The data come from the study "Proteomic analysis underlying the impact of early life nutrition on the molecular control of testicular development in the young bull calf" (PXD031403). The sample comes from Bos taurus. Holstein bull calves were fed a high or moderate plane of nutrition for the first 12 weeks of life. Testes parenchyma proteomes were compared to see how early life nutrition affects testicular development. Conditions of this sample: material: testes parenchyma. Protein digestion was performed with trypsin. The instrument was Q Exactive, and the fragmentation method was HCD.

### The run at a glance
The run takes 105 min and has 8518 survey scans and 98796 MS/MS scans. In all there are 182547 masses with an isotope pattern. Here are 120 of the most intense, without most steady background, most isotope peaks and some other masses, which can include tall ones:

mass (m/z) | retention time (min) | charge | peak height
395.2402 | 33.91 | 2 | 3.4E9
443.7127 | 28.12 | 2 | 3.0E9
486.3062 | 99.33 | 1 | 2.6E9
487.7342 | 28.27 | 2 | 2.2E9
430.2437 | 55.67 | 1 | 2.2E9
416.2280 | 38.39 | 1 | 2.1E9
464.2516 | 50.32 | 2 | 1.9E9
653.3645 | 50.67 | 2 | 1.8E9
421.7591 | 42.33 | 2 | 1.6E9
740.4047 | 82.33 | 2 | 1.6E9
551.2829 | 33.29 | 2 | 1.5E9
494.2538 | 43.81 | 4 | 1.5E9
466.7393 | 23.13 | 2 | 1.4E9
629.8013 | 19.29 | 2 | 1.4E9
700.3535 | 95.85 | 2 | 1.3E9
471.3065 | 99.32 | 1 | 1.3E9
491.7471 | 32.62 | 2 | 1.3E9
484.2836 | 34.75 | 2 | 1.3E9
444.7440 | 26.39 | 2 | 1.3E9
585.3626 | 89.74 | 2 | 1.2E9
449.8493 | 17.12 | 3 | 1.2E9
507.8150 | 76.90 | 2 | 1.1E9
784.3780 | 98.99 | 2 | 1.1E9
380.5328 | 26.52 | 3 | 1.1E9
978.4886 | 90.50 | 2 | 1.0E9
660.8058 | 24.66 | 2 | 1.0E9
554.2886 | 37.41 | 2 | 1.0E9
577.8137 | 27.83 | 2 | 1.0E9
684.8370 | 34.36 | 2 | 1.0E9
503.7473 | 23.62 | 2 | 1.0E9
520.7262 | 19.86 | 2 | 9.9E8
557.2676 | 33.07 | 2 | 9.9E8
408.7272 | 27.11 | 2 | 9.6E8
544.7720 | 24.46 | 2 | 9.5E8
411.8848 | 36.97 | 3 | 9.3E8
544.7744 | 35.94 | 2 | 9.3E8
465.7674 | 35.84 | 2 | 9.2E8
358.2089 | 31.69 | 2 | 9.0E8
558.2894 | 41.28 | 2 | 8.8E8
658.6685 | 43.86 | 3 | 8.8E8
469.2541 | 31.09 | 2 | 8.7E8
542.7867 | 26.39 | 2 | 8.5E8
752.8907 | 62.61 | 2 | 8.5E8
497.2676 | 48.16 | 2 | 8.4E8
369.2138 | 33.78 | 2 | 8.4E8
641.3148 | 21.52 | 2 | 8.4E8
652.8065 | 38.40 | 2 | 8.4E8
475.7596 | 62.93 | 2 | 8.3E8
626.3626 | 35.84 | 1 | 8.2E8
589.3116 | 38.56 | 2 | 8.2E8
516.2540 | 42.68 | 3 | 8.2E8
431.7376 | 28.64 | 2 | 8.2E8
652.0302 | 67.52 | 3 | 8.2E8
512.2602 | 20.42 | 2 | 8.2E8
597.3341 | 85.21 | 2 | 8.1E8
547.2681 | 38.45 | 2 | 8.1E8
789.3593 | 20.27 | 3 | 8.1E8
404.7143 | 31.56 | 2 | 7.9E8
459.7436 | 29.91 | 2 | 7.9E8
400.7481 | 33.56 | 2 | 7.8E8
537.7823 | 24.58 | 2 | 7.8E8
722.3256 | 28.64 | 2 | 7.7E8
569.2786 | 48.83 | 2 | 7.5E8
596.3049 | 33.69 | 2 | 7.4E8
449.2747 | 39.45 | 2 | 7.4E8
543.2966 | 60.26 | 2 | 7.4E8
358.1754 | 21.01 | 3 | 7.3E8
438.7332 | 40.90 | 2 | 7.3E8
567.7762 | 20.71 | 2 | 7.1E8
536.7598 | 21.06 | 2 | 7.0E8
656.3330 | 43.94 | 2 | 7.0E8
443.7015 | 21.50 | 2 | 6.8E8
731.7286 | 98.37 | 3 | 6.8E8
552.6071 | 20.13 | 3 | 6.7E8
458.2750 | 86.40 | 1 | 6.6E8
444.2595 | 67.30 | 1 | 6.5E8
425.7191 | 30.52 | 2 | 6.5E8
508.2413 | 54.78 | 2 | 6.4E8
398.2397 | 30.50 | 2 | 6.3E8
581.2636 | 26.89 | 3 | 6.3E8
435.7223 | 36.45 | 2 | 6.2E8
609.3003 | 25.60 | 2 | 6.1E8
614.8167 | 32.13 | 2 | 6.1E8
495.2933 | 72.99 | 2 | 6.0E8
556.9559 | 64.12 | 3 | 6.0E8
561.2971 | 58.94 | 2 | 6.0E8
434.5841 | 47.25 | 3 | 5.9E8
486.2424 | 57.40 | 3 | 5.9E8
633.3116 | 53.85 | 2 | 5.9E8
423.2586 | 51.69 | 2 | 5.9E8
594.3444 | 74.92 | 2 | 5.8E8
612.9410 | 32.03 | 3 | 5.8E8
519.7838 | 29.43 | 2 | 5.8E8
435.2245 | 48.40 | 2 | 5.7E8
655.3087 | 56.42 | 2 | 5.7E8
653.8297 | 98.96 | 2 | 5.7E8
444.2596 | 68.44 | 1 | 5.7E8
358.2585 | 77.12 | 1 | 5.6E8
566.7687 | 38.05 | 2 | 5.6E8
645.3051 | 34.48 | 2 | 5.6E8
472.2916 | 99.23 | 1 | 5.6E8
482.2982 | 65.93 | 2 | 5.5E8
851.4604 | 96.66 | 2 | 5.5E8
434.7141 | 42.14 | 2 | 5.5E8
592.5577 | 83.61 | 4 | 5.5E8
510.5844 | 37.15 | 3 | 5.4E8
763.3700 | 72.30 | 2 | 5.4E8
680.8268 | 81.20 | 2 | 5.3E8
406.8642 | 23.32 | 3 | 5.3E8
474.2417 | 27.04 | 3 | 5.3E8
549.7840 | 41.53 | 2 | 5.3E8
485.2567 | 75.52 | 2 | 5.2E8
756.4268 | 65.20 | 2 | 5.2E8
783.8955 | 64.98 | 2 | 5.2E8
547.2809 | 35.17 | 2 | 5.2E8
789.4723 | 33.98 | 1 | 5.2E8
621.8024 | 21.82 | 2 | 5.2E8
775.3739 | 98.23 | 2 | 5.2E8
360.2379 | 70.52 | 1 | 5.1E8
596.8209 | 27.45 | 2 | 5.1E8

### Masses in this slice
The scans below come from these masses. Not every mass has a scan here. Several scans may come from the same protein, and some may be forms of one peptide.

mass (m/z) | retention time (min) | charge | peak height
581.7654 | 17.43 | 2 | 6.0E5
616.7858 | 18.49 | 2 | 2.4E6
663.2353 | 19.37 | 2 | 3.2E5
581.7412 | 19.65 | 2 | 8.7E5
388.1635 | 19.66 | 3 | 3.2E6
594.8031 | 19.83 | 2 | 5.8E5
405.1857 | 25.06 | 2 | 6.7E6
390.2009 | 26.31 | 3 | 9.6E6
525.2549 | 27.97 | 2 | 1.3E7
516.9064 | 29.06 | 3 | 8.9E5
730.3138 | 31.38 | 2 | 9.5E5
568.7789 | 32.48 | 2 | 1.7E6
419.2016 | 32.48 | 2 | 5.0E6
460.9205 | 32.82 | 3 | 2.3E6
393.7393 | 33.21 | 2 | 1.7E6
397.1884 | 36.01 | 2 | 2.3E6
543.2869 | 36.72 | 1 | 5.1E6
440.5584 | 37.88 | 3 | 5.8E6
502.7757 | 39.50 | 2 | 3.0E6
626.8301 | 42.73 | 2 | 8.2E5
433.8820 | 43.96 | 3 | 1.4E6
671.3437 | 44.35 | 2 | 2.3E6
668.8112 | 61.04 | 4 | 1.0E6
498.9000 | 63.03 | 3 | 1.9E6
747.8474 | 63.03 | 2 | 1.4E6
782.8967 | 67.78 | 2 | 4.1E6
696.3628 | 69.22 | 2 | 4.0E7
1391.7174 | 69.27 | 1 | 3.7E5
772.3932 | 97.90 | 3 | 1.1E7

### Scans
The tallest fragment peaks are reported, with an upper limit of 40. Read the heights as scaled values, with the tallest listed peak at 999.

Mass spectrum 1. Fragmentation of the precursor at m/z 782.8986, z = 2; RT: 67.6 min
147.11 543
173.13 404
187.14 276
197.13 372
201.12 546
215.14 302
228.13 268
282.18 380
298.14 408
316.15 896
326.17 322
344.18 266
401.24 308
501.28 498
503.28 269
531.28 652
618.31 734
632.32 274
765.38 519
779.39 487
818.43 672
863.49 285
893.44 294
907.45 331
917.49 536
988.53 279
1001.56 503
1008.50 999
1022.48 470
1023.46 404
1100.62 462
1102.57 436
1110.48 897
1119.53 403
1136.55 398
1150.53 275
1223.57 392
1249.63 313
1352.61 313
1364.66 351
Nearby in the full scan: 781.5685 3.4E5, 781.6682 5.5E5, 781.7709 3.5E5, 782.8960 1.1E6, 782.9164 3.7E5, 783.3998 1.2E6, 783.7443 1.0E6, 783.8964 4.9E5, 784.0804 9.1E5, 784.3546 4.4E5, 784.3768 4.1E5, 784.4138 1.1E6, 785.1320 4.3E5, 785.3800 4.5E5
Top candidate: VTDLQTQFEDLQK
Match confidence: confident
From: Golgin A4 (GOLGA4, A0A3Q1N365)
Assigned peaks: 147.11 -> y1 +K, 503.28 -> y4 +DLQ, 632.32 -> y5 +E, 779.39 -> y6 +F, 907.45 -> y7 +Q, 1008.50 -> y8 +T, 1136.55 -> y9 +Q, 1249.63 -> y10 +L, 1364.66 -> y11 +D, 201.12 -> b2 +VT, 316.15 -> b3 +D, 1119.53 -> y9-NH3, 298.14 -> b3-H2O, 173.13 -> a2

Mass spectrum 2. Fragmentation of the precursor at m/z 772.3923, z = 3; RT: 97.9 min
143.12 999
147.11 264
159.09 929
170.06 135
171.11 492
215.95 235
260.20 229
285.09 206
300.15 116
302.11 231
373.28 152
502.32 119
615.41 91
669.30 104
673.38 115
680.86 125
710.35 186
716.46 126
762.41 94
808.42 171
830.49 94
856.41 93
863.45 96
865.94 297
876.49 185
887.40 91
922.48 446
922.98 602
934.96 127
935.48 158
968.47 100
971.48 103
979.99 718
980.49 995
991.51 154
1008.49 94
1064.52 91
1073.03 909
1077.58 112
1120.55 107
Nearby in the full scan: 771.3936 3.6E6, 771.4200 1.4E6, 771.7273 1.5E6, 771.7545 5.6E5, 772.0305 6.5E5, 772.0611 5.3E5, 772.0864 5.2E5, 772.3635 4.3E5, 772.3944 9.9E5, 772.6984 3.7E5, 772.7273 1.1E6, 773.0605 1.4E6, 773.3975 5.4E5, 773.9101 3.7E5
Top candidate: AVWDLDRPLEEDC[Carbamidomethyl]TLELLK
Match confidence: confident
From: Threonine--tRNA ligase 1, cytoplasmic (TARS1, Q3ZBV8)
Assigned peaks: 147.11 -> y1 +K, 260.20 -> y2 +L, 373.28 -> y3 +L, 502.32 -> y4 +E, 615.41 -> y5 +L, 716.46 -> y6 +T, 876.49 -> y7 +C[Carbamidomethyl], 991.51 -> y8 +D, 1120.55 -> y9 +E, 808.42 -> y13^2, 865.94 -> y14^2 +D, 922.48 -> y15^2 +L, 979.99 -> y16^2 +D, 1073.03 -> y17^2 +W, 171.11 -> b2 +AV, 971.48 -> y16-NH3^2, 1064.52 -> y17-NH3^2, 935.48 -> b8-H2O, 143.12 -> a2, 302.11 -> int(WD), 159.09 -> Imm-W, 922.98 -> y15^2 isotope, 980.49 -> y16^2 isotope

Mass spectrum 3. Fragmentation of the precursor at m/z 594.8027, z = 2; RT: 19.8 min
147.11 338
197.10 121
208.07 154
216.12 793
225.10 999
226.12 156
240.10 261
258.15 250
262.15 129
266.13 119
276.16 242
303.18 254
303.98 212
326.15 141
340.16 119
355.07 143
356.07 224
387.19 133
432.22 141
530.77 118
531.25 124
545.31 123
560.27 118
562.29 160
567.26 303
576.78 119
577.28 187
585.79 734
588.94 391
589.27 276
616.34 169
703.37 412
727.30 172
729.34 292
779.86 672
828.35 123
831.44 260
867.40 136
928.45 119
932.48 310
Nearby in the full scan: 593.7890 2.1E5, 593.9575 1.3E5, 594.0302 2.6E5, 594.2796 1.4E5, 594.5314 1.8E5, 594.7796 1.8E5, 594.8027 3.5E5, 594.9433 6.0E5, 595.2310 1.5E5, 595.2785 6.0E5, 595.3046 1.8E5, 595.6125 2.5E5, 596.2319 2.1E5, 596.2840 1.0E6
Top candidate: QQTQSALEQR
Match confidence: confident
From: C2 calcium dependent domain containing 5 (C2CD5, A0A3Q1LJS6)
Assigned peaks: 303.18 -> y2 +QR, 432.22 -> y3 +E, 545.31 -> y4 +L, 616.34 -> y5 +A, 703.37 -> y6 +S, 831.44 -> y7 +Q, 932.48 -> y8 +T, 530.77 -> y9^2 +Q, 240.10 -> b2-NH3, 340.16 -> b3-H2O, 585.79 -> p-H2O^2

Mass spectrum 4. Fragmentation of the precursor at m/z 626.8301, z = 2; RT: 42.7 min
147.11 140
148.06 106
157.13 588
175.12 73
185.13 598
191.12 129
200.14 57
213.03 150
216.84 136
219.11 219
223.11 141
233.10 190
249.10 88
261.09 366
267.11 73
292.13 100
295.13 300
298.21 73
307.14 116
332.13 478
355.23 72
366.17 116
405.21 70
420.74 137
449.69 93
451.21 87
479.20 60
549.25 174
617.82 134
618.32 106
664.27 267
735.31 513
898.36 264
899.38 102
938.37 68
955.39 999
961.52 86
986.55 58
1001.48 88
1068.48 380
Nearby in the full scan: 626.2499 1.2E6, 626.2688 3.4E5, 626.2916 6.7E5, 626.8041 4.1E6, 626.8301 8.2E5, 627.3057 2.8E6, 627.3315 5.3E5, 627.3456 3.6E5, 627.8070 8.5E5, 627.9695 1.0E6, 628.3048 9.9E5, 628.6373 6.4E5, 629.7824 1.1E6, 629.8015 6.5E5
Top candidate: EHQQELDIIK
Match confidence: tentative
From: Golgin A4 (GOLGA4, A0A3Q1N365), if the peptide is right
Assigned peaks: 147.11 -> y1 +K, 986.55 -> y8, 267.11 -> b2 +EH, 420.74 -> y7-H2O^2, 249.10 -> b2-H2O, 617.82 -> p-H2O^2, 618.32 -> p-NH3^2
Further peaks fit a co-eluting peptide: ALLGYADNQC[Carbamidomethyl]K, 2+, precursor 626.80. Ions: 185.13 -> b2, 298.21 -> b3, 307.14 -> y2, 355.23 -> b4, 549.25 -> y4, 664.27 -> y5, 735.31 -> y6, 955.39 -> y8, 1068.48 -> y9

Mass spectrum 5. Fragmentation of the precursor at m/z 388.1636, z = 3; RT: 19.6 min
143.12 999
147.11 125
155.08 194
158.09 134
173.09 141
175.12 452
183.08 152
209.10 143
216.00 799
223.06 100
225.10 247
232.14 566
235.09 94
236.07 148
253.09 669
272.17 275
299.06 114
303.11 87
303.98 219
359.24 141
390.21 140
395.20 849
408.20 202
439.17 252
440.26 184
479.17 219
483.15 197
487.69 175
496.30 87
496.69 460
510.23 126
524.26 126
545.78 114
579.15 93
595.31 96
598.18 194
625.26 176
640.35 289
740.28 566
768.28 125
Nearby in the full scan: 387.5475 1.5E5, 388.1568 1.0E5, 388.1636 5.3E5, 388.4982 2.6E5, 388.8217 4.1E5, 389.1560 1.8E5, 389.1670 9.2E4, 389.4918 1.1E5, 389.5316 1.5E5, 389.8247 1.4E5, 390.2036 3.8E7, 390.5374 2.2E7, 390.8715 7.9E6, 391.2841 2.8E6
Top candidate: GLDHDDDYGR
Match confidence: confident
From: Tight junction protein 2 (TJP2, A0A3Q1NJS7)
Assigned peaks: 175.12 -> y1 +R, 232.14 -> y2 +G, 395.20 -> y3 +Y, 510.23 -> y4 +D, 625.26 -> y5 +D, 740.28 -> y6 +D, 439.17 -> y7^2 +H, 496.69 -> y8^2 +D, 768.28 -> b7, 158.09 -> y1-NH3, 487.69 -> y8-H2O^2, 143.12 -> a2, 225.10 -> int(DH-CO), 253.09 -> int(DH), 483.15 -> int(DHDD)

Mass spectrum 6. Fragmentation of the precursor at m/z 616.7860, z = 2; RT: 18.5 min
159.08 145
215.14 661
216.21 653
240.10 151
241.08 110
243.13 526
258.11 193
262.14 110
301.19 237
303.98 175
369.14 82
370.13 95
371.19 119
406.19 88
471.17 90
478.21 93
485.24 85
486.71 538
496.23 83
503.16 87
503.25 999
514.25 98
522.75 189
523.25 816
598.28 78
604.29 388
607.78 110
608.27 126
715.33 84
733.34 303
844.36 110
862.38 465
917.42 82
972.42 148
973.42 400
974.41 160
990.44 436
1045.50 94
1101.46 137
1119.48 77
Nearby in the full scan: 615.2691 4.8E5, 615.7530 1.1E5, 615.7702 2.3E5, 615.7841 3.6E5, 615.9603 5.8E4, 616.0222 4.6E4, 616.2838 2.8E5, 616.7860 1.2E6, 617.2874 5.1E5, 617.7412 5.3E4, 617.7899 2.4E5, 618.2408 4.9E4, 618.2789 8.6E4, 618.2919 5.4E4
Top candidate: LEQEETPGSDK
Match confidence: confident
From: Golgin A4 (GOLGA4, A0A3Q1N365)
Assigned peaks: 262.14 -> y2 +DK, 406.19 -> y4 +GS, 503.25 -> y5 +P, 604.29 -> y6 +T, 733.34 -> y7 +E, 862.38 -> y8 +E, 990.44 -> y9 +Q, 1119.48 -> y10 +E, 243.13 -> b2 +LE, 371.19 -> b3 +Q, 485.24 -> y5-H2O, 715.33 -> y7-H2O, 844.36 -> y8-H2O, 972.42 -> y9-H2O, 486.71 -> y9-H2O^2, 215.14 -> a2, 607.78 -> p-H2O^2, 608.27 -> p-NH3^2, 240.10 -> int(EQ-H2O), 258.11 -> int(EQ)

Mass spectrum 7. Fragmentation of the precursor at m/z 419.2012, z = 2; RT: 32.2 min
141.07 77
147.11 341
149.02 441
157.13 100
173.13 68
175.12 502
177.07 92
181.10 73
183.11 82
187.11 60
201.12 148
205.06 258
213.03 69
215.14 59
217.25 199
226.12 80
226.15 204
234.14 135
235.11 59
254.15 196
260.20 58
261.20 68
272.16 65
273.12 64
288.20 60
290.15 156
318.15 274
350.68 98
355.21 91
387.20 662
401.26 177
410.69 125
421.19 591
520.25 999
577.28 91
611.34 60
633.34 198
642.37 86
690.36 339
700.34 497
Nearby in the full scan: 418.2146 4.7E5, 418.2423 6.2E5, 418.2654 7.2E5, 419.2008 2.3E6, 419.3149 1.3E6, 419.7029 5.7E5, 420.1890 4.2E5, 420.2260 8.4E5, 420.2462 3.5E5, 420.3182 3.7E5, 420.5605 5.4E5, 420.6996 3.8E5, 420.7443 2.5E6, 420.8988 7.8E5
Top candidate: M[Oxidation]GLVMDR
Match confidence: confident
From: Heterogeneous nuclear ribonucleoprotein M (HNRNPM, A0A3Q1MJD5)
Assigned peaks: 175.12 -> y1 +R, 290.15 -> y2 +D, 421.19 -> y3 +M, 520.25 -> y4 +V, 633.34 -> y5 +L, 690.36 -> y6 +G, 205.06 -> b2 +M[Oxidation]G, 318.15 -> b3 +L, 273.12 -> y2-NH3, 141.07 -> b2-CH4SO, 254.15 -> b3-CH4SO, 177.07 -> a2, 387.20 -> p-CH4SO^2, 410.69 -> p-NH3^2

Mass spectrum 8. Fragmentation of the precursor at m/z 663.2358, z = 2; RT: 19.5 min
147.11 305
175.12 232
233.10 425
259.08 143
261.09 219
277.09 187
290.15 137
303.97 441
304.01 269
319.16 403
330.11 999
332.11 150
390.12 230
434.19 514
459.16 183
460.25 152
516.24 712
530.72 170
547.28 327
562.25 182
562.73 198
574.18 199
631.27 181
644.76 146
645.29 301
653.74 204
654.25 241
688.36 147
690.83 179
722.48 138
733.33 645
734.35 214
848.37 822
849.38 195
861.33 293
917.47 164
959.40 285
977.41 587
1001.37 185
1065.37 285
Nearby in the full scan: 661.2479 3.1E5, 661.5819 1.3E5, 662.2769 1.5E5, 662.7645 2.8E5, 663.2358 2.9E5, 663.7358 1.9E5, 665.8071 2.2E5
Top candidate: MEGM[Oxidation]DDDPEDR
Match confidence: fairly confident
From: Tight junction protein 2 (TJP2, A0A3Q1NJS7)
Assigned peaks: 175.12 -> y1 +R, 290.15 -> y2 +D, 516.24 -> y4 +PE, 631.27 -> y5 +D, 861.33 -> y7 +DD, 1065.37 -> y9 +GM[Oxidation], 261.09 -> b2 +ME, 233.10 -> a2, 654.25 -> p-H2O^2

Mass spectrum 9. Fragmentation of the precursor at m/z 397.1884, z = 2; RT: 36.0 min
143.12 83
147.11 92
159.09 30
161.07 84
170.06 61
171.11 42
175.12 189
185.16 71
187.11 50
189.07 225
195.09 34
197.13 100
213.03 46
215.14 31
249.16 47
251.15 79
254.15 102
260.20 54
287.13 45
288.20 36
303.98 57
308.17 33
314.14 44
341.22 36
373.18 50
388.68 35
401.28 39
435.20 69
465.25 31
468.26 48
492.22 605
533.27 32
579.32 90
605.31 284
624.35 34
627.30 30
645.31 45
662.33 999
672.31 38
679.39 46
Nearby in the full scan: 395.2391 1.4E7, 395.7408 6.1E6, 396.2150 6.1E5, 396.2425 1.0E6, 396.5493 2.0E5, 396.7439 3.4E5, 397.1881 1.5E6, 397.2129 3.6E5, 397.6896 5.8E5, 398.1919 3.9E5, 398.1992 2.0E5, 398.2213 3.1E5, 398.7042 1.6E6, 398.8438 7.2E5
Top candidate: MGLGMER
Match confidence: confident
From: Heterogeneous nuclear ribonucleoprotein M (HNRNPM, A0A3Q1MJD5)
Assigned peaks: 175.12 -> y1 +R, 435.20 -> y3 +ME, 492.22 -> y4 +G, 605.31 -> y5 +L, 662.33 -> y6 +G, 189.07 -> b2 +MG, 287.13 -> y2-NH3, 645.31 -> y6-NH3, 161.07 -> a2, 388.68 -> p-NH3^2, 143.12 -> int(GL-CO), 171.11 -> int(GL)

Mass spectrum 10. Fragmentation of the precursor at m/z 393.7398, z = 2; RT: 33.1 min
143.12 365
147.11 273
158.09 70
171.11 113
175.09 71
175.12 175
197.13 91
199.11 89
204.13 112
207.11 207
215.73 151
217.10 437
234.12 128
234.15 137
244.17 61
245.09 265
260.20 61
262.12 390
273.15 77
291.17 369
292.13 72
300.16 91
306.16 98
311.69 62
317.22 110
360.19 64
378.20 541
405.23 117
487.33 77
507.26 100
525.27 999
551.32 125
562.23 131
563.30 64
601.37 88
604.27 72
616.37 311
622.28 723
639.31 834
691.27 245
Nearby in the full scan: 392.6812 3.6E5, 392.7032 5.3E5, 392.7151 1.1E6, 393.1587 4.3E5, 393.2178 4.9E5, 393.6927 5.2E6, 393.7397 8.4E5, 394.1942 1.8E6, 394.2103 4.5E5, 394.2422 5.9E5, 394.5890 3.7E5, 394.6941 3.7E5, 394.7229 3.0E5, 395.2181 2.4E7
Top candidate: AVEAVLGK
Match confidence: confident
From: Lethal(2) giant larvae protein homolog 1 (LLGL1, Q8MKF0)
Assigned peaks: 147.11 -> y1 +K, 204.13 -> y2 +G, 317.22 -> y3 +L, 487.33 -> y5 +AV, 244.17 -> y5^2, 616.37 -> y6 +E, 171.11 -> b2 +AV, 300.16 -> b3 +E, 143.12 -> a2
Further peaks fit a co-eluting peptide: FNFSGSK, 2+, precursor 393.69. Ions: 234.15 -> y2, 262.12 -> b2, 291.17 -> y3, 378.20 -> y4, 525.27 -> y5, 639.31 -> y6

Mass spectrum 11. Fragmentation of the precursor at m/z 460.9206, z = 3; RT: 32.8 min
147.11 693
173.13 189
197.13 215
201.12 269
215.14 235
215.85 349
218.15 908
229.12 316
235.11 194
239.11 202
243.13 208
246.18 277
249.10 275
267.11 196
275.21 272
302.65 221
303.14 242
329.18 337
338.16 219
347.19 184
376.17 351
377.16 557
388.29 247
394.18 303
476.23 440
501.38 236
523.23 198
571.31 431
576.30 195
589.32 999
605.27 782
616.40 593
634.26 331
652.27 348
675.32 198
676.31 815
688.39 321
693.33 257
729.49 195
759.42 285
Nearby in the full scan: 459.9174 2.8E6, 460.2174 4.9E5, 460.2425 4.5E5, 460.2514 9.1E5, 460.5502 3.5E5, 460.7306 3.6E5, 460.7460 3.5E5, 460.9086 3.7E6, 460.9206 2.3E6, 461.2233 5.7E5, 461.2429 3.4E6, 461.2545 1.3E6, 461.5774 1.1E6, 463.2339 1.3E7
Top candidate: EHQQELDIIKK
Match confidence: confident
From: Golgin A4 (GOLGA4, A0A3Q1N365)
Assigned peaks: 147.11 -> y1 +K, 275.21 -> y2 +K, 388.29 -> y3 +I, 501.38 -> y4 +I, 616.40 -> y5 +D, 729.49 -> y6 +L, 267.11 -> b2 +EH, 523.23 -> b4 +QQ, 652.27 -> b5 +E, 249.10 -> b2-H2O, 377.16 -> b3-H2O, 634.26 -> b5-H2O, 239.11 -> a2
Further peaks fit a co-eluting peptide: QQHVEAVELEAK, 3+, precursor 460.91. Ions: 218.15 -> y2, 347.19 -> y3, 394.18 -> b3, 589.32 -> y5, 688.39 -> y6, 693.33 -> b6, 759.42 -> y7

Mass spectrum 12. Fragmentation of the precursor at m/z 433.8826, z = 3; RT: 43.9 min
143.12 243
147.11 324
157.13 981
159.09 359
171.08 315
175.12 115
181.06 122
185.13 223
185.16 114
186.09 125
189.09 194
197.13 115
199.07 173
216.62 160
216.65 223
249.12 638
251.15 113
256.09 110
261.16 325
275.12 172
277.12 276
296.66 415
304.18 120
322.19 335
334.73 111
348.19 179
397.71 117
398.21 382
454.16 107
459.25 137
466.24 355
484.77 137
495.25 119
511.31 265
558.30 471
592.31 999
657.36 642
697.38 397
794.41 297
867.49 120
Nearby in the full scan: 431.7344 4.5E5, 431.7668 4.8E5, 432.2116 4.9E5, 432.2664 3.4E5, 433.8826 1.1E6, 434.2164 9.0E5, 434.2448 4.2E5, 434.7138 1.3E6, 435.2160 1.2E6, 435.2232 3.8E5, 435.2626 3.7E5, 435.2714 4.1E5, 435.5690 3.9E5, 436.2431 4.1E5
Top candidate: ESDTGLWLHNK
Match confidence: confident
From: Negative elongation factor complex member A (NELFA, A6QQS5)
Assigned peaks: 147.11 -> y1 +K, 261.16 -> y2 +N, 398.21 -> y3 +H, 511.31 -> y4 +L, 697.38 -> y5 +W, 867.49 -> y7 +GL, 484.77 -> y8^2 +T, 199.07 -> b2-H2O, 189.09 -> a2, 159.09 -> Imm-W

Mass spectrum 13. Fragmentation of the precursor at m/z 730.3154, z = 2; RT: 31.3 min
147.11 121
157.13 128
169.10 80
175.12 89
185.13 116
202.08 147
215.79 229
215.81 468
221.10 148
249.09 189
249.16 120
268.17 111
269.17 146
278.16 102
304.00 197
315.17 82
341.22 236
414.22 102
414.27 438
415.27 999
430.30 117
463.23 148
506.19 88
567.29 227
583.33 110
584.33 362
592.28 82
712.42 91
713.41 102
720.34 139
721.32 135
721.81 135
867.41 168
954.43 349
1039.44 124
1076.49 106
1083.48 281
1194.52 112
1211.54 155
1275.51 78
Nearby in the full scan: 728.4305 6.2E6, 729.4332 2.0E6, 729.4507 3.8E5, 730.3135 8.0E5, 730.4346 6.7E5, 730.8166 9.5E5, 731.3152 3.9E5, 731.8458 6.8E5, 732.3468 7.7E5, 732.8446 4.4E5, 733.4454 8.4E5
Top candidate: M[Oxidation]TQESFQENAMK
Match confidence: confident
From: Sad1 and UNC84 domain containing 2 (SUN2, F6PTU3)
Assigned peaks: 147.11 -> y1 +K, 278.16 -> y2 +M, 463.23 -> y4 +NA, 592.28 -> y5 +E, 720.34 -> y6 +Q, 867.41 -> y7 +F, 954.43 -> y8 +S, 1083.48 -> y9 +E, 1211.54 -> y10 +Q, 249.09 -> b2 +M[Oxidation]T, 506.19 -> b4 +QE, 1194.52 -> y10-NH3, 221.10 -> a2, 721.32 -> p-H2O^2, 721.81 -> p-NH3^2

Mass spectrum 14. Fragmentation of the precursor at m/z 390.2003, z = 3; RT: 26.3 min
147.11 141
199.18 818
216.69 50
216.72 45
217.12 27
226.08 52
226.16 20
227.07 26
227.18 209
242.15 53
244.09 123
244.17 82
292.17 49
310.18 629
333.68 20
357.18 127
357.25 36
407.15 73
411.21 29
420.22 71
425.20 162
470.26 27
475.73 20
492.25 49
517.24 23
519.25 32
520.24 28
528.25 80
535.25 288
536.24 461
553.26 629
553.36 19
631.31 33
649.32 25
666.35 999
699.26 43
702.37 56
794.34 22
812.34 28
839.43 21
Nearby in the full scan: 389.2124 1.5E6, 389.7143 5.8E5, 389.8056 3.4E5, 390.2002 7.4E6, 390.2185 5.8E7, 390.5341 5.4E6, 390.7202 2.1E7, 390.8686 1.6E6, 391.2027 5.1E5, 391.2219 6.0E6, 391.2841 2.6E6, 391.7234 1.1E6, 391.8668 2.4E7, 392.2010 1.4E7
Top candidate: LSEHTEDLPK
Match confidence: fairly confident
From: Negative elongation factor complex member A (NELFA, A6QQS5)
Assigned peaks: 147.11 -> y1 +K, 244.17 -> y2 +P, 357.25 -> y3 +L, 702.37 -> y6 +TED, 839.43 -> y7 +H, 420.22 -> y7^2, 528.25 -> y9^2 +SE, 812.34 -> b7, 226.16 -> y2-H2O, 411.21 -> y7-H2O^2, 475.73 -> y8-H2O^2, 519.25 -> y9-H2O^2, 794.34 -> b7-H2O

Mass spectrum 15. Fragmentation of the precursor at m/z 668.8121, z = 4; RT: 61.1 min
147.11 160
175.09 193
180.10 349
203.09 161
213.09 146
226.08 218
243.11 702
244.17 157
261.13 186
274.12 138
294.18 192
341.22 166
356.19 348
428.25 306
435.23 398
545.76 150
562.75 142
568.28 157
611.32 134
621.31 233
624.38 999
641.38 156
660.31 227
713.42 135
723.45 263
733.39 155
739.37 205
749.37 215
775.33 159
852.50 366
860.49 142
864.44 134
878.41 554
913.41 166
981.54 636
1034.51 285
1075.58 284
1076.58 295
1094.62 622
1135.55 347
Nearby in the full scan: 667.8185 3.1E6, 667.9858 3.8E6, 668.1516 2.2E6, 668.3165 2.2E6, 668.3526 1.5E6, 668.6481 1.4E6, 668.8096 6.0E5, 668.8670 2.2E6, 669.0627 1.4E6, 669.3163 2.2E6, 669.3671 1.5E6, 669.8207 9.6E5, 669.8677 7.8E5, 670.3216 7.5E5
Top candidate: STSHVVQPSSLSNMEADHNDLEFK
Match confidence: tentative
From: Golgin A4 (GOLGA4, A0A3Q1N365), if the peptide is right
Assigned peaks: 147.11 -> y1 +K, 294.18 -> y2 +F, 775.33 -> y13^2, 611.32 -> b6, 739.37 -> b7 +Q
Further peaks fit a co-eluting peptide: NQLEEVPAALPR, 2+, precursor 668.87. Ions: 243.11 -> b2, 356.19 -> b3, 624.38 -> y6, 723.45 -> y7, 852.50 -> y8, 981.54 -> y9, 1094.62 -> y10

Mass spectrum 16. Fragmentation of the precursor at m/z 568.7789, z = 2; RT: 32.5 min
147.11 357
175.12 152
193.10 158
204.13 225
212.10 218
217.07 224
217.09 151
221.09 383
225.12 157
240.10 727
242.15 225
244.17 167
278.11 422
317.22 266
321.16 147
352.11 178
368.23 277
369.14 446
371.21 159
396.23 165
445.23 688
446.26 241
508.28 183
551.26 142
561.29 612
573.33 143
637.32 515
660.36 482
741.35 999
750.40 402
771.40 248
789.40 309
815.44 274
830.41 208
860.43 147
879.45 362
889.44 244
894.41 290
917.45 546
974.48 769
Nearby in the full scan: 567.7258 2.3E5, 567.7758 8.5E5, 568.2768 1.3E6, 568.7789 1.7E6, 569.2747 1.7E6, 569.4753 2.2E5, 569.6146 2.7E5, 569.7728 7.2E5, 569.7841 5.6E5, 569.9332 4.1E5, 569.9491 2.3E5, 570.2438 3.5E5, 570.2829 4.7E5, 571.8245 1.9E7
Top candidate: EQELEM[Oxidation]TIK
Match confidence: confident
From: Golgin A4 (GOLGA4, A0A3Q1N365)
Assigned peaks: 147.11 -> y1 +K, 508.28 -> y4 +M[Oxidation]TI, 637.32 -> y5 +E, 750.40 -> y6 +L, 879.45 -> y7 +E, 573.33 -> y5-CH4SO, 240.10 -> b2-H2O, 369.14 -> b3-H2O
Further peaks fit a co-eluting peptide: YGGAEVDELGK, 2+, precursor 569.28. Ions: 204.13 -> y2, 221.09 -> b2, 278.11 -> b3, 317.22 -> y3, 446.26 -> y4, 561.29 -> y5, 660.36 -> y6, 860.43 -> y8, 917.45 -> y9, 974.48 -> y10

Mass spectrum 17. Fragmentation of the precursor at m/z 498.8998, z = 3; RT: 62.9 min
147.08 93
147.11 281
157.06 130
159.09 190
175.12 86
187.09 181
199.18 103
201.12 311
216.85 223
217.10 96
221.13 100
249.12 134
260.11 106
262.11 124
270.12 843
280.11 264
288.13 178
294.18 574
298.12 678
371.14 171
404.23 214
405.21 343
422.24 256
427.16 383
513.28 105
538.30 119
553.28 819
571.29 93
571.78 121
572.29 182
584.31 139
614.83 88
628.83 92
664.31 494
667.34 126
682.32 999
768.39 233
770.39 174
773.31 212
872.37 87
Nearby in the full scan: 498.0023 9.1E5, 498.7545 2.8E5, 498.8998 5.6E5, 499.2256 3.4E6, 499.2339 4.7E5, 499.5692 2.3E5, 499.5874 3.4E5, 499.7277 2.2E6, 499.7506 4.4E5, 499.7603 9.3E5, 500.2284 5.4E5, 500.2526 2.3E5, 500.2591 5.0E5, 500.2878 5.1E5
Top candidate: FNLTFVSHDGDDK
Match confidence: fairly confident
From: Threonine--tRNA ligase 1, cytoplasmic (TARS1, Q3ZBV8)
Assigned peaks: 147.11 -> y1 +K, 773.31 -> y7, 872.37 -> y8 +V, 262.11 -> b2 +FN

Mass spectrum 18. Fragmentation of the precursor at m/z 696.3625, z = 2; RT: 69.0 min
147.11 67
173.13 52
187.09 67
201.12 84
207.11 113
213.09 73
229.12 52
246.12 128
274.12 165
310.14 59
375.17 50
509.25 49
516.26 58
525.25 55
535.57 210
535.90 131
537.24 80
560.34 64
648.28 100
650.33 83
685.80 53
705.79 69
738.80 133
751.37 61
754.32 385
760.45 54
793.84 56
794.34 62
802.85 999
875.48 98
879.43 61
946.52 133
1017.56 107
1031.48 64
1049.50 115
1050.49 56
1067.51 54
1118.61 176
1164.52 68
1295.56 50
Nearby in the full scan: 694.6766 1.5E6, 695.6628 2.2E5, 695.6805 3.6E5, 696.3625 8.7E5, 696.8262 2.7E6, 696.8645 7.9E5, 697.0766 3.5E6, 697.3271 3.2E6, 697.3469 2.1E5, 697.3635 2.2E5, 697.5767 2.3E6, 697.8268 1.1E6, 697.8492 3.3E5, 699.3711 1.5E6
Top candidate: SWTAADTVAQITK
Match confidence: fairly confident
From: Ig-like domain-containing protein (BoLA, F1MZQ5)
Assigned peaks: 147.11 -> y1 +K, 560.34 -> y5, 760.45 -> y7 +TV, 875.48 -> y8 +D, 946.52 -> y9 +A, 1017.56 -> y10 +A, 1118.61 -> y11 +T, 274.12 -> b2 +SW, 375.17 -> b3 +T, 1031.48 -> b10, 246.12 -> a2

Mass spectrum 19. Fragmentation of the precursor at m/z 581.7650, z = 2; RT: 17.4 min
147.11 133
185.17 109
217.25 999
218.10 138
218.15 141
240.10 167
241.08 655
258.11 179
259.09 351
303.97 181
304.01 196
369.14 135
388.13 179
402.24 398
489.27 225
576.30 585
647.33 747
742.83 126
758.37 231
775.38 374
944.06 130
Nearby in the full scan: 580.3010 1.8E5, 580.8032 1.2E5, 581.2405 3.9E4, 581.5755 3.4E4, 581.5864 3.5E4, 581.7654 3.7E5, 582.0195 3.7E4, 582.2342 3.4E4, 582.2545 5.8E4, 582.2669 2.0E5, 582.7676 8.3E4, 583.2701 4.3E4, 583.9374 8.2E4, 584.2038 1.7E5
Top candidate: [Acetyl]-SEEQASSPSAK
Match confidence: confident
From: Threonine--tRNA ligase 1, cytoplasmic (TARS1, Q3ZBV8)
Assigned peaks: 147.11 -> y1 +K, 218.15 -> y2 +A, 402.24 -> y4 +PS, 489.27 -> y5 +S, 576.30 -> y6 +S, 647.33 -> y7 +A, 775.38 -> y8 +Q, 259.09 -> b2 +[Acetyl]-SE, 388.13 -> b3 +E, 758.37 -> y8-NH3, 241.08 -> b2-H2O, 240.10 -> int(EQ-H2O), 258.11 -> int(EQ)

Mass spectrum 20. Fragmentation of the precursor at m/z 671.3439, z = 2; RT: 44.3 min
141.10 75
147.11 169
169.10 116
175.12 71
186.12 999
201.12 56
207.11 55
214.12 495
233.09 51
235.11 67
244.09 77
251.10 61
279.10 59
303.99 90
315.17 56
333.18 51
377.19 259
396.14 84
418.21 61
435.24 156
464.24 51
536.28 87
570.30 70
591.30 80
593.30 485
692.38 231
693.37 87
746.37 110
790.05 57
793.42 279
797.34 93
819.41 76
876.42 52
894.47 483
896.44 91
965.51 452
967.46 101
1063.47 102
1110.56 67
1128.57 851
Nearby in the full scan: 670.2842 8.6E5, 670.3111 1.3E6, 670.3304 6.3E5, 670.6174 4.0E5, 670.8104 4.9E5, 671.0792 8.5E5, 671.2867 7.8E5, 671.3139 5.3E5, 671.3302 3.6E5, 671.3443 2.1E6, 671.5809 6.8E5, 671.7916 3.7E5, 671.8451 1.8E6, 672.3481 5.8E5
Top candidate: NVYATTVGTPYR
Match confidence: confident
From: Golgin A4 (GOLGA4, A0A3Q1N365)
Assigned peaks: 175.12 -> y1 +R, 435.24 -> y3 +PY, 536.28 -> y4 +T, 593.30 -> y5 +G, 692.38 -> y6 +V, 793.42 -> y7 +T, 894.47 -> y8 +T, 965.51 -> y9 +A, 1128.57 -> y10 +Y, 214.12 -> b2 +NV, 377.19 -> b3 +Y, 418.21 -> y3-NH3, 1110.56 -> y10-H2O, 186.12 -> a2, 201.12 -> int(TV), 207.11 -> int(YA-CO), 235.11 -> int(YA)

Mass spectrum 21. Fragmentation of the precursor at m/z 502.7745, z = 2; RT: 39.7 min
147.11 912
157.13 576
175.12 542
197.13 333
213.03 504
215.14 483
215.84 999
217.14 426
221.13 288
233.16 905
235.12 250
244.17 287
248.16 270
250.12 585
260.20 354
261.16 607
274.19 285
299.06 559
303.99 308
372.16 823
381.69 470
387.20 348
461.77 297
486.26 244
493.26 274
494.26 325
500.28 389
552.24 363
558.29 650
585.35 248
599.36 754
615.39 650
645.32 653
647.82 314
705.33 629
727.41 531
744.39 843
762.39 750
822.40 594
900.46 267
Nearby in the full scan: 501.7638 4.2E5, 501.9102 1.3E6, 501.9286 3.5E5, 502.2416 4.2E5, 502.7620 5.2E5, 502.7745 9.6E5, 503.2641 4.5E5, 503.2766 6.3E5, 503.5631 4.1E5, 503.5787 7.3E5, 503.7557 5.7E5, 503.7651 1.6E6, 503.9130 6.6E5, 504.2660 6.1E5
Top candidate: LFVSPANEK
Match confidence: confident
From: Coiled-coil domain containing 174 (CCDC174, A0AAA9T157)
Assigned peaks: 147.11 -> y1 +K, 558.29 -> y5, 645.32 -> y6 +S, 744.39 -> y7 +V, 261.16 -> b2 +LF, 233.16 -> a2, 494.26 -> p-NH3^2

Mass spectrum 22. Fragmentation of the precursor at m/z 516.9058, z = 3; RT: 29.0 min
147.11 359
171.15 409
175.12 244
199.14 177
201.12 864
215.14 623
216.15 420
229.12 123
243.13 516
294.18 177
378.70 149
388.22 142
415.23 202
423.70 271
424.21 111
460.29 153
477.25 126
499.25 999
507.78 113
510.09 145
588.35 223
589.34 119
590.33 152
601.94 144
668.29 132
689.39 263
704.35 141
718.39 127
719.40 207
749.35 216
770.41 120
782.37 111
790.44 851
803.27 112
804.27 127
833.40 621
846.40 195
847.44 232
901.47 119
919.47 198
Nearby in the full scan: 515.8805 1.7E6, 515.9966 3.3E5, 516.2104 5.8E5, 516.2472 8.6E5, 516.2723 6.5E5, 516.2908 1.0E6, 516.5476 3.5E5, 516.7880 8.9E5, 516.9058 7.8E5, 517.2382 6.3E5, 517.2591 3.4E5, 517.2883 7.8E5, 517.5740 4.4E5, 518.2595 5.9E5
Top candidate: IEEMEM[Oxidation]TNSHLAK
Match confidence: leaning
Next best: IEEM[Oxidation]EMTNSHLAK, doubtful
From: Leucine-rich repeat flightless-interacting protein 2 (LRRFIP2, Q2T9W6)
Assigned peaks for the first candidate: 147.11 -> y1 +K, 770.41 -> y7, 243.13 -> b2 +IE, 201.12 -> y2-NH3, 215.14 -> a2
Further peaks fit a co-eluting peptide: LETTQTLAR, 2+, precursor 516.79. Ions: 175.12 -> y1, 460.29 -> y4, 588.35 -> y5, 689.39 -> y6, 790.44 -> y7

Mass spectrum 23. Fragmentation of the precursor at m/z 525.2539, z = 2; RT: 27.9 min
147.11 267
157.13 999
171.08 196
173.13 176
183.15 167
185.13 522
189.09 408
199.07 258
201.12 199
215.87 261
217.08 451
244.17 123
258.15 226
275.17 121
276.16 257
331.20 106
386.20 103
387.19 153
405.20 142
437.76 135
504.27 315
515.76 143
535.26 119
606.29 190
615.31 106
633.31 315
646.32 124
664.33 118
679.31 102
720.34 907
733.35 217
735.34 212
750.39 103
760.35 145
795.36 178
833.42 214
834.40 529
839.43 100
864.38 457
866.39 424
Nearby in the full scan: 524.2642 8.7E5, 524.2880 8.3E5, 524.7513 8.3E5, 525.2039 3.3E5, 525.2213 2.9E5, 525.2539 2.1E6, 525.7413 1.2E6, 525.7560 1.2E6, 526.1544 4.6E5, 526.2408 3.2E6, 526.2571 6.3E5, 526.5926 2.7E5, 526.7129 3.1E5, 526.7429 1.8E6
Top candidate: ESLSEVEEK
Match confidence: confident
From: Leucine-rich repeat flightless-interacting protein 2 (LRRFIP2, Q2T9W6)
Assigned peaks: 147.11 -> y1 +K, 276.16 -> y2 +E, 405.20 -> y3 +E, 504.27 -> y4 +V, 633.31 -> y5 +E, 720.34 -> y6 +S, 833.42 -> y7 +L, 217.08 -> b2 +ES, 258.15 -> y2-H2O, 387.19 -> y3-H2O, 199.07 -> b2-H2O, 189.09 -> a2
Further peaks fit a co-eluting peptide: SETSWESPK, 2+, precursor 525.74. Ions: 244.17 -> y2, 331.20 -> y3, 646.32 -> y5, 733.35 -> y6, 834.40 -> y7

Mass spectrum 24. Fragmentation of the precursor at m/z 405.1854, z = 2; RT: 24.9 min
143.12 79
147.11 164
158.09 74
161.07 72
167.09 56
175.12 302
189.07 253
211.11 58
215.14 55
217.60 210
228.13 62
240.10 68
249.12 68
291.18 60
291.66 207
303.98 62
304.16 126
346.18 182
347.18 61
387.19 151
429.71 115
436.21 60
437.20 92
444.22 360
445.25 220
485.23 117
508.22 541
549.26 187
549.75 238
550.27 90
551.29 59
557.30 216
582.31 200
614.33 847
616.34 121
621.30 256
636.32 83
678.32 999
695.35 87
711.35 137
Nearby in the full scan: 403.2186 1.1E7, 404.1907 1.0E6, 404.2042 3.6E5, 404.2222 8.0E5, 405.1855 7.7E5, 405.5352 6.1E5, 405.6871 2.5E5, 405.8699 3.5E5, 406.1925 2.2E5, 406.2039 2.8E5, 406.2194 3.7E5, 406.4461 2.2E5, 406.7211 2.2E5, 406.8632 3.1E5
Compared with scan 9, the neutral mass is about 15.99 Da heavier. The peaks in common include scan 9's b2 and y1. Moved by the same mass: scan 9's y4 to 508.22, y5 to 621.30, y6 to 678.32.
Top candidate: MGLGM[Oxidation]ER
Match confidence: confident
From: Heterogeneous nuclear ribonucleoprotein M (HNRNPM, A0A3Q1MJD5)
Assigned peaks: 175.12 -> y1 +R, 304.16 -> y2 +E, 508.22 -> y4 +GM[Oxidation], 621.30 -> y5 +L, 678.32 -> y6 +G, 189.07 -> b2 +MG, 158.09 -> y1-NH3, 444.22 -> y4-CH4SO, 557.30 -> y5-CH4SO, 614.33 -> y6-CH4SO, 161.07 -> a2
Further peaks fit a co-eluting peptide: VQEFEHVNGR, 3+, precursor 405.54. Ions: 228.13 -> b2, 346.18 -> y3, 445.25 -> y4, 582.31 -> y5, 711.35 -> y6

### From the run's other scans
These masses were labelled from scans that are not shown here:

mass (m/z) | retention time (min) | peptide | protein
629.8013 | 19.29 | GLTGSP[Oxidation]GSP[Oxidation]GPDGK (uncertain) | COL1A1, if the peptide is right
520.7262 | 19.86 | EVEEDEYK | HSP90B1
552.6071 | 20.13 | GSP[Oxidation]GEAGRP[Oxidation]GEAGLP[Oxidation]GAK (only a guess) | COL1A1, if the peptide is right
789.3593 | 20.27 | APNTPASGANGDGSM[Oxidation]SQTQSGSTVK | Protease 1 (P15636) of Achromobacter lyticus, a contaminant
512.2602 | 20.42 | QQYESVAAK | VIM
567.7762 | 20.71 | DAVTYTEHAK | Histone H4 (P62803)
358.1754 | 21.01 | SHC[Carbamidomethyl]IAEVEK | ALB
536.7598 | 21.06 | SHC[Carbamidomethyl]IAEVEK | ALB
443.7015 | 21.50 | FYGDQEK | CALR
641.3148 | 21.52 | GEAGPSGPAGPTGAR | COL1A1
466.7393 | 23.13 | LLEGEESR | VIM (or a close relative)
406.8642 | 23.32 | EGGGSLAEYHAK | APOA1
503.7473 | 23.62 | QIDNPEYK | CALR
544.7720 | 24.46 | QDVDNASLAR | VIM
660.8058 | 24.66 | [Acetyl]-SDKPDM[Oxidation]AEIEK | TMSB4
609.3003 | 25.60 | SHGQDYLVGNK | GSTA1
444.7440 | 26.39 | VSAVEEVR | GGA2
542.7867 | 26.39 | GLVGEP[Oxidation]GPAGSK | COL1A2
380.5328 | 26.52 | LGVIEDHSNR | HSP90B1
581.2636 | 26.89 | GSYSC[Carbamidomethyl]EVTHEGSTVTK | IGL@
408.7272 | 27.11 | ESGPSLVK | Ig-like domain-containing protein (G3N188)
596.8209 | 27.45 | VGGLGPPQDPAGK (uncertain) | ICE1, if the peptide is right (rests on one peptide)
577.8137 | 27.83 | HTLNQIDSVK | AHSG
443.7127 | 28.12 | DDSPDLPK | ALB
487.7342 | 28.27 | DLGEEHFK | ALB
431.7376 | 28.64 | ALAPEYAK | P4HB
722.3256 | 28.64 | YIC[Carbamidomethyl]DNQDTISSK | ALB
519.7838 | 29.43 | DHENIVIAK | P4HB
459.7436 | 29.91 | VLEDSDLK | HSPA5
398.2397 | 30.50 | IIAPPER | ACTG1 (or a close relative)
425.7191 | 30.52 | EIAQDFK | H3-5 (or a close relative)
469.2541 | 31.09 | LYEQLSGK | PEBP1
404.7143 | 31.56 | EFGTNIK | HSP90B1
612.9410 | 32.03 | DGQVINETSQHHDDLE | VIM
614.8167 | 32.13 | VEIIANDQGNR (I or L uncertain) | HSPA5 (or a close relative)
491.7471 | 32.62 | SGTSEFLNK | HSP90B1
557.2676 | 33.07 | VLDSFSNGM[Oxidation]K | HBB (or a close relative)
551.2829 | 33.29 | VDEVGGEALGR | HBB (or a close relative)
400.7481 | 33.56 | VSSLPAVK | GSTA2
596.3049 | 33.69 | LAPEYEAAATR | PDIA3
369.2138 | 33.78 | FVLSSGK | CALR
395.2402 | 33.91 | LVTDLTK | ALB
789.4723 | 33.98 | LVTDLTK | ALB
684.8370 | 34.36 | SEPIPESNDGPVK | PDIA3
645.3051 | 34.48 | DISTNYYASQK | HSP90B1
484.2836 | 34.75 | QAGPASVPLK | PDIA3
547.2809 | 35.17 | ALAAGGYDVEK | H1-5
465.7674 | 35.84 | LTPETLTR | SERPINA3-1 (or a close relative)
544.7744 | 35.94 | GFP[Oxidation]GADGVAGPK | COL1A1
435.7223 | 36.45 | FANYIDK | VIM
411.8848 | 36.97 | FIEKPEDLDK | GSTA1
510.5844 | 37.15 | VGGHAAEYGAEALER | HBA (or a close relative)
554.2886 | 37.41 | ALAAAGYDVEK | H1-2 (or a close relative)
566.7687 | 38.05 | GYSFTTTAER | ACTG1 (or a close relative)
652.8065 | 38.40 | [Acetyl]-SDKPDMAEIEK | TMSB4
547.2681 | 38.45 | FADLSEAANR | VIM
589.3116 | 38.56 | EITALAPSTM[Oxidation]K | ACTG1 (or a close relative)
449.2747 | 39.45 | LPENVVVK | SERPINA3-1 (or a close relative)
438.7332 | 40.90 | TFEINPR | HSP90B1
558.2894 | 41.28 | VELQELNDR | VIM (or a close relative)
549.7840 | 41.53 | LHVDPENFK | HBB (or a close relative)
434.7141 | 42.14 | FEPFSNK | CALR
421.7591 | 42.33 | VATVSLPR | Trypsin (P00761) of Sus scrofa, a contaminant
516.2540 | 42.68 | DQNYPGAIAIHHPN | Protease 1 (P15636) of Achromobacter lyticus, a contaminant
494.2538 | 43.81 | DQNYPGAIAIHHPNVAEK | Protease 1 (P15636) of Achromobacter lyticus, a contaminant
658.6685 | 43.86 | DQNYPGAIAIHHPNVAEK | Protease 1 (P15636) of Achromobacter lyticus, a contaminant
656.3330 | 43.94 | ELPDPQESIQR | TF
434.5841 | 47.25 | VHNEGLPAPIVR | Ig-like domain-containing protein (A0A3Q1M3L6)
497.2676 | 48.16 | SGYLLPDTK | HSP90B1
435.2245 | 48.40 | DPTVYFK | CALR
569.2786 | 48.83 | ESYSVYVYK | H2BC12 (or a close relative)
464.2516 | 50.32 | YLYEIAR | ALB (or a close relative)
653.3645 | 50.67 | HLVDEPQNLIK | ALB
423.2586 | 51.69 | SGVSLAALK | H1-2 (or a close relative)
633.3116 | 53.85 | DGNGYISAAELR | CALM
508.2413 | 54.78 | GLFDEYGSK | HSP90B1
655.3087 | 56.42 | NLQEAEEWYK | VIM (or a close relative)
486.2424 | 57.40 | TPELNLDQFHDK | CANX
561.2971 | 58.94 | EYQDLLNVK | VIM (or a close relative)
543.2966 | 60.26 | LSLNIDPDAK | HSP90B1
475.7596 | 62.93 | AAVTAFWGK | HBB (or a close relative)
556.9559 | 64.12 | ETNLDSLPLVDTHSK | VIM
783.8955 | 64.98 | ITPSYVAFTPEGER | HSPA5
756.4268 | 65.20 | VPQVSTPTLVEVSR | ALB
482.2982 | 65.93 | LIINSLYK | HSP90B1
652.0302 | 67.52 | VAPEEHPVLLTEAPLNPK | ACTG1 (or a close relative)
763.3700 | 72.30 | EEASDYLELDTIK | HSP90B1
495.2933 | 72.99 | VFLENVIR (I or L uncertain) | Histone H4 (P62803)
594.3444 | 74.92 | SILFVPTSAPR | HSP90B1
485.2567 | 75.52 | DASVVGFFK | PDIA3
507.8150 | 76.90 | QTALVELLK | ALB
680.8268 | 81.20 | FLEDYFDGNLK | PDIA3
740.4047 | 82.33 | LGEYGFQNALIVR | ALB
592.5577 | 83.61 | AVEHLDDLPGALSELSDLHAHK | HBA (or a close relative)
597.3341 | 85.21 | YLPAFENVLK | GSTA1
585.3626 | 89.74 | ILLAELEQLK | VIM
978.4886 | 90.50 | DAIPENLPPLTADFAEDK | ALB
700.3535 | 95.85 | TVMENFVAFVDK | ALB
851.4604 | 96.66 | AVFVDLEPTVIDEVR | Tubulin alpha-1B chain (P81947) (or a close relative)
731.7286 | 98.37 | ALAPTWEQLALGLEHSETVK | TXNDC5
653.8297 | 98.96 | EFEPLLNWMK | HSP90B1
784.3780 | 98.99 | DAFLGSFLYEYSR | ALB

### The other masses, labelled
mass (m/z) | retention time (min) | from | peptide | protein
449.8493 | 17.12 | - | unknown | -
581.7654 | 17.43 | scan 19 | [Acetyl]-SEEQASSPSAK | TARS1
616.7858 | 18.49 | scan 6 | LEQEETPGSDK | GOLGA4
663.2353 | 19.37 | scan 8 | MEGM[Oxidation]DDDPEDR | TJP2
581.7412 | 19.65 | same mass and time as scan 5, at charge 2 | GLDHDDDYGR | TJP2
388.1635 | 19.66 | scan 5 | GLDHDDDYGR | TJP2
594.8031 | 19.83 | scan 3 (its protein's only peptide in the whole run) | QQTQSALEQR | C2CD5 (rests on one peptide)
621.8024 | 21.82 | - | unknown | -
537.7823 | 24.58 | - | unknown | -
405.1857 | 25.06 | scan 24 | MGLGM[Oxidation]ER | HNRNPM
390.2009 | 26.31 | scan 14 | LSEHTEDLPK | NELFA
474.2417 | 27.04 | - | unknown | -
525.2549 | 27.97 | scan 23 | ESLSEVEEK | LRRFIP2
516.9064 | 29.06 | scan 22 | IEEMEM[Oxidation]TNSHLAK (site uncertain) | LRRFIP2
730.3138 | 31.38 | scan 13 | M[Oxidation]TQESFQENAMK | SUN2
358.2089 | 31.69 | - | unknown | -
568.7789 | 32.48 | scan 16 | EQELEM[Oxidation]TIK | GOLGA4
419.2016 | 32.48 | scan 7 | M[Oxidation]GLVMDR | HNRNPM
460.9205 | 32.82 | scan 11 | EHQQELDIIKK | GOLGA4
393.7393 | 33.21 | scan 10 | AVEAVLGK | LLGL1
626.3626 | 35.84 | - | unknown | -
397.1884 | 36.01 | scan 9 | MGLGMER | HNRNPM
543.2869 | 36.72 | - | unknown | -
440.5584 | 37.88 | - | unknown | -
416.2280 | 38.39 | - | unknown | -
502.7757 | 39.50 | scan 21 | LFVSPANEK | CCDC174
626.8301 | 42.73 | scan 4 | EHQQELDIIK (uncertain) | GOLGA4, if the peptide is right
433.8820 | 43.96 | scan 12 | ESDTGLWLHNK | NELFA
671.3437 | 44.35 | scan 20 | NVYATTVGTPYR | GOLGA4
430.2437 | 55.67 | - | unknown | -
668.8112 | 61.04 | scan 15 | STSHVVQPSSLSNMEADHNDLEFK (uncertain) | GOLGA4, if the peptide is right
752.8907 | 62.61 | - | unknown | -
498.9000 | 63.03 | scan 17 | FNLTFVSHDGDDK | TARS1
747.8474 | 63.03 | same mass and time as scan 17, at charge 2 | FNLTFVSHDGDDK | TARS1
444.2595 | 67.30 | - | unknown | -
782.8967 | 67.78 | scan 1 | VTDLQTQFEDLQK | GOLGA4
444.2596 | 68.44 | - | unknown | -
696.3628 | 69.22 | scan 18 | SWTAADTVAQITK | BoLA
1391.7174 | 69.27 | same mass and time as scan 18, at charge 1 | SWTAADTVAQITK | BoLA
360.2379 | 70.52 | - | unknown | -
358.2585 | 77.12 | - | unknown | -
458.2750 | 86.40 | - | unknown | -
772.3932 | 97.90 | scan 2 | AVWDLDRPLEEDC[Carbamidomethyl]TLELLK | TARS1
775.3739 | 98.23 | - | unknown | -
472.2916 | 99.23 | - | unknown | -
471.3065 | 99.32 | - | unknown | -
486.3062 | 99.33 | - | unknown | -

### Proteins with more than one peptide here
- Scans 1, 6, 11, 16 and 20: 5 peptides of Golgin A4 (GOLGA4, A0A3Q1N365). These scans cover residues 2008-2018, 2058-2066, 2123-2135, 2141-2151 and 2195-2206 of its 2359 residues. Scans 4 and 15 may belong here too.
- Scans 2, 17 and 19: 3 peptides of Threonine--tRNA ligase 1, cytoplasmic (TARS1, Q3ZBV8). These scans cover residues 2-12, 125-143 and 571-583 of its 723 residues.
- Scans 5 and 8: 2 peptides of Tight junction protein 2 (TJP2, A0A3Q1NJS7). These scans cover residues 196-205 and 874-884 of its 1174 residues.
- Scans 7, 9 and 24: 2 peptides of Heterogeneous nuclear ribonucleoprotein M (HNRNPM, A0A3Q1MJD5). These scans cover residues 437-443 and 525-531 of its 730 residues.
- Scans 12 and 14: 2 peptides of Negative elongation factor complex member A (NELFA, A6QQS5). These scans cover residues 6-16 and 487-496 of its 533 residues.
- Scans 22 and 23: 2 peptides of Leucine-rich repeat flightless-interacting protein 2 (LRRFIP2, Q2T9W6). These scans cover residues 114-122 and 372-384 of its 400 residues.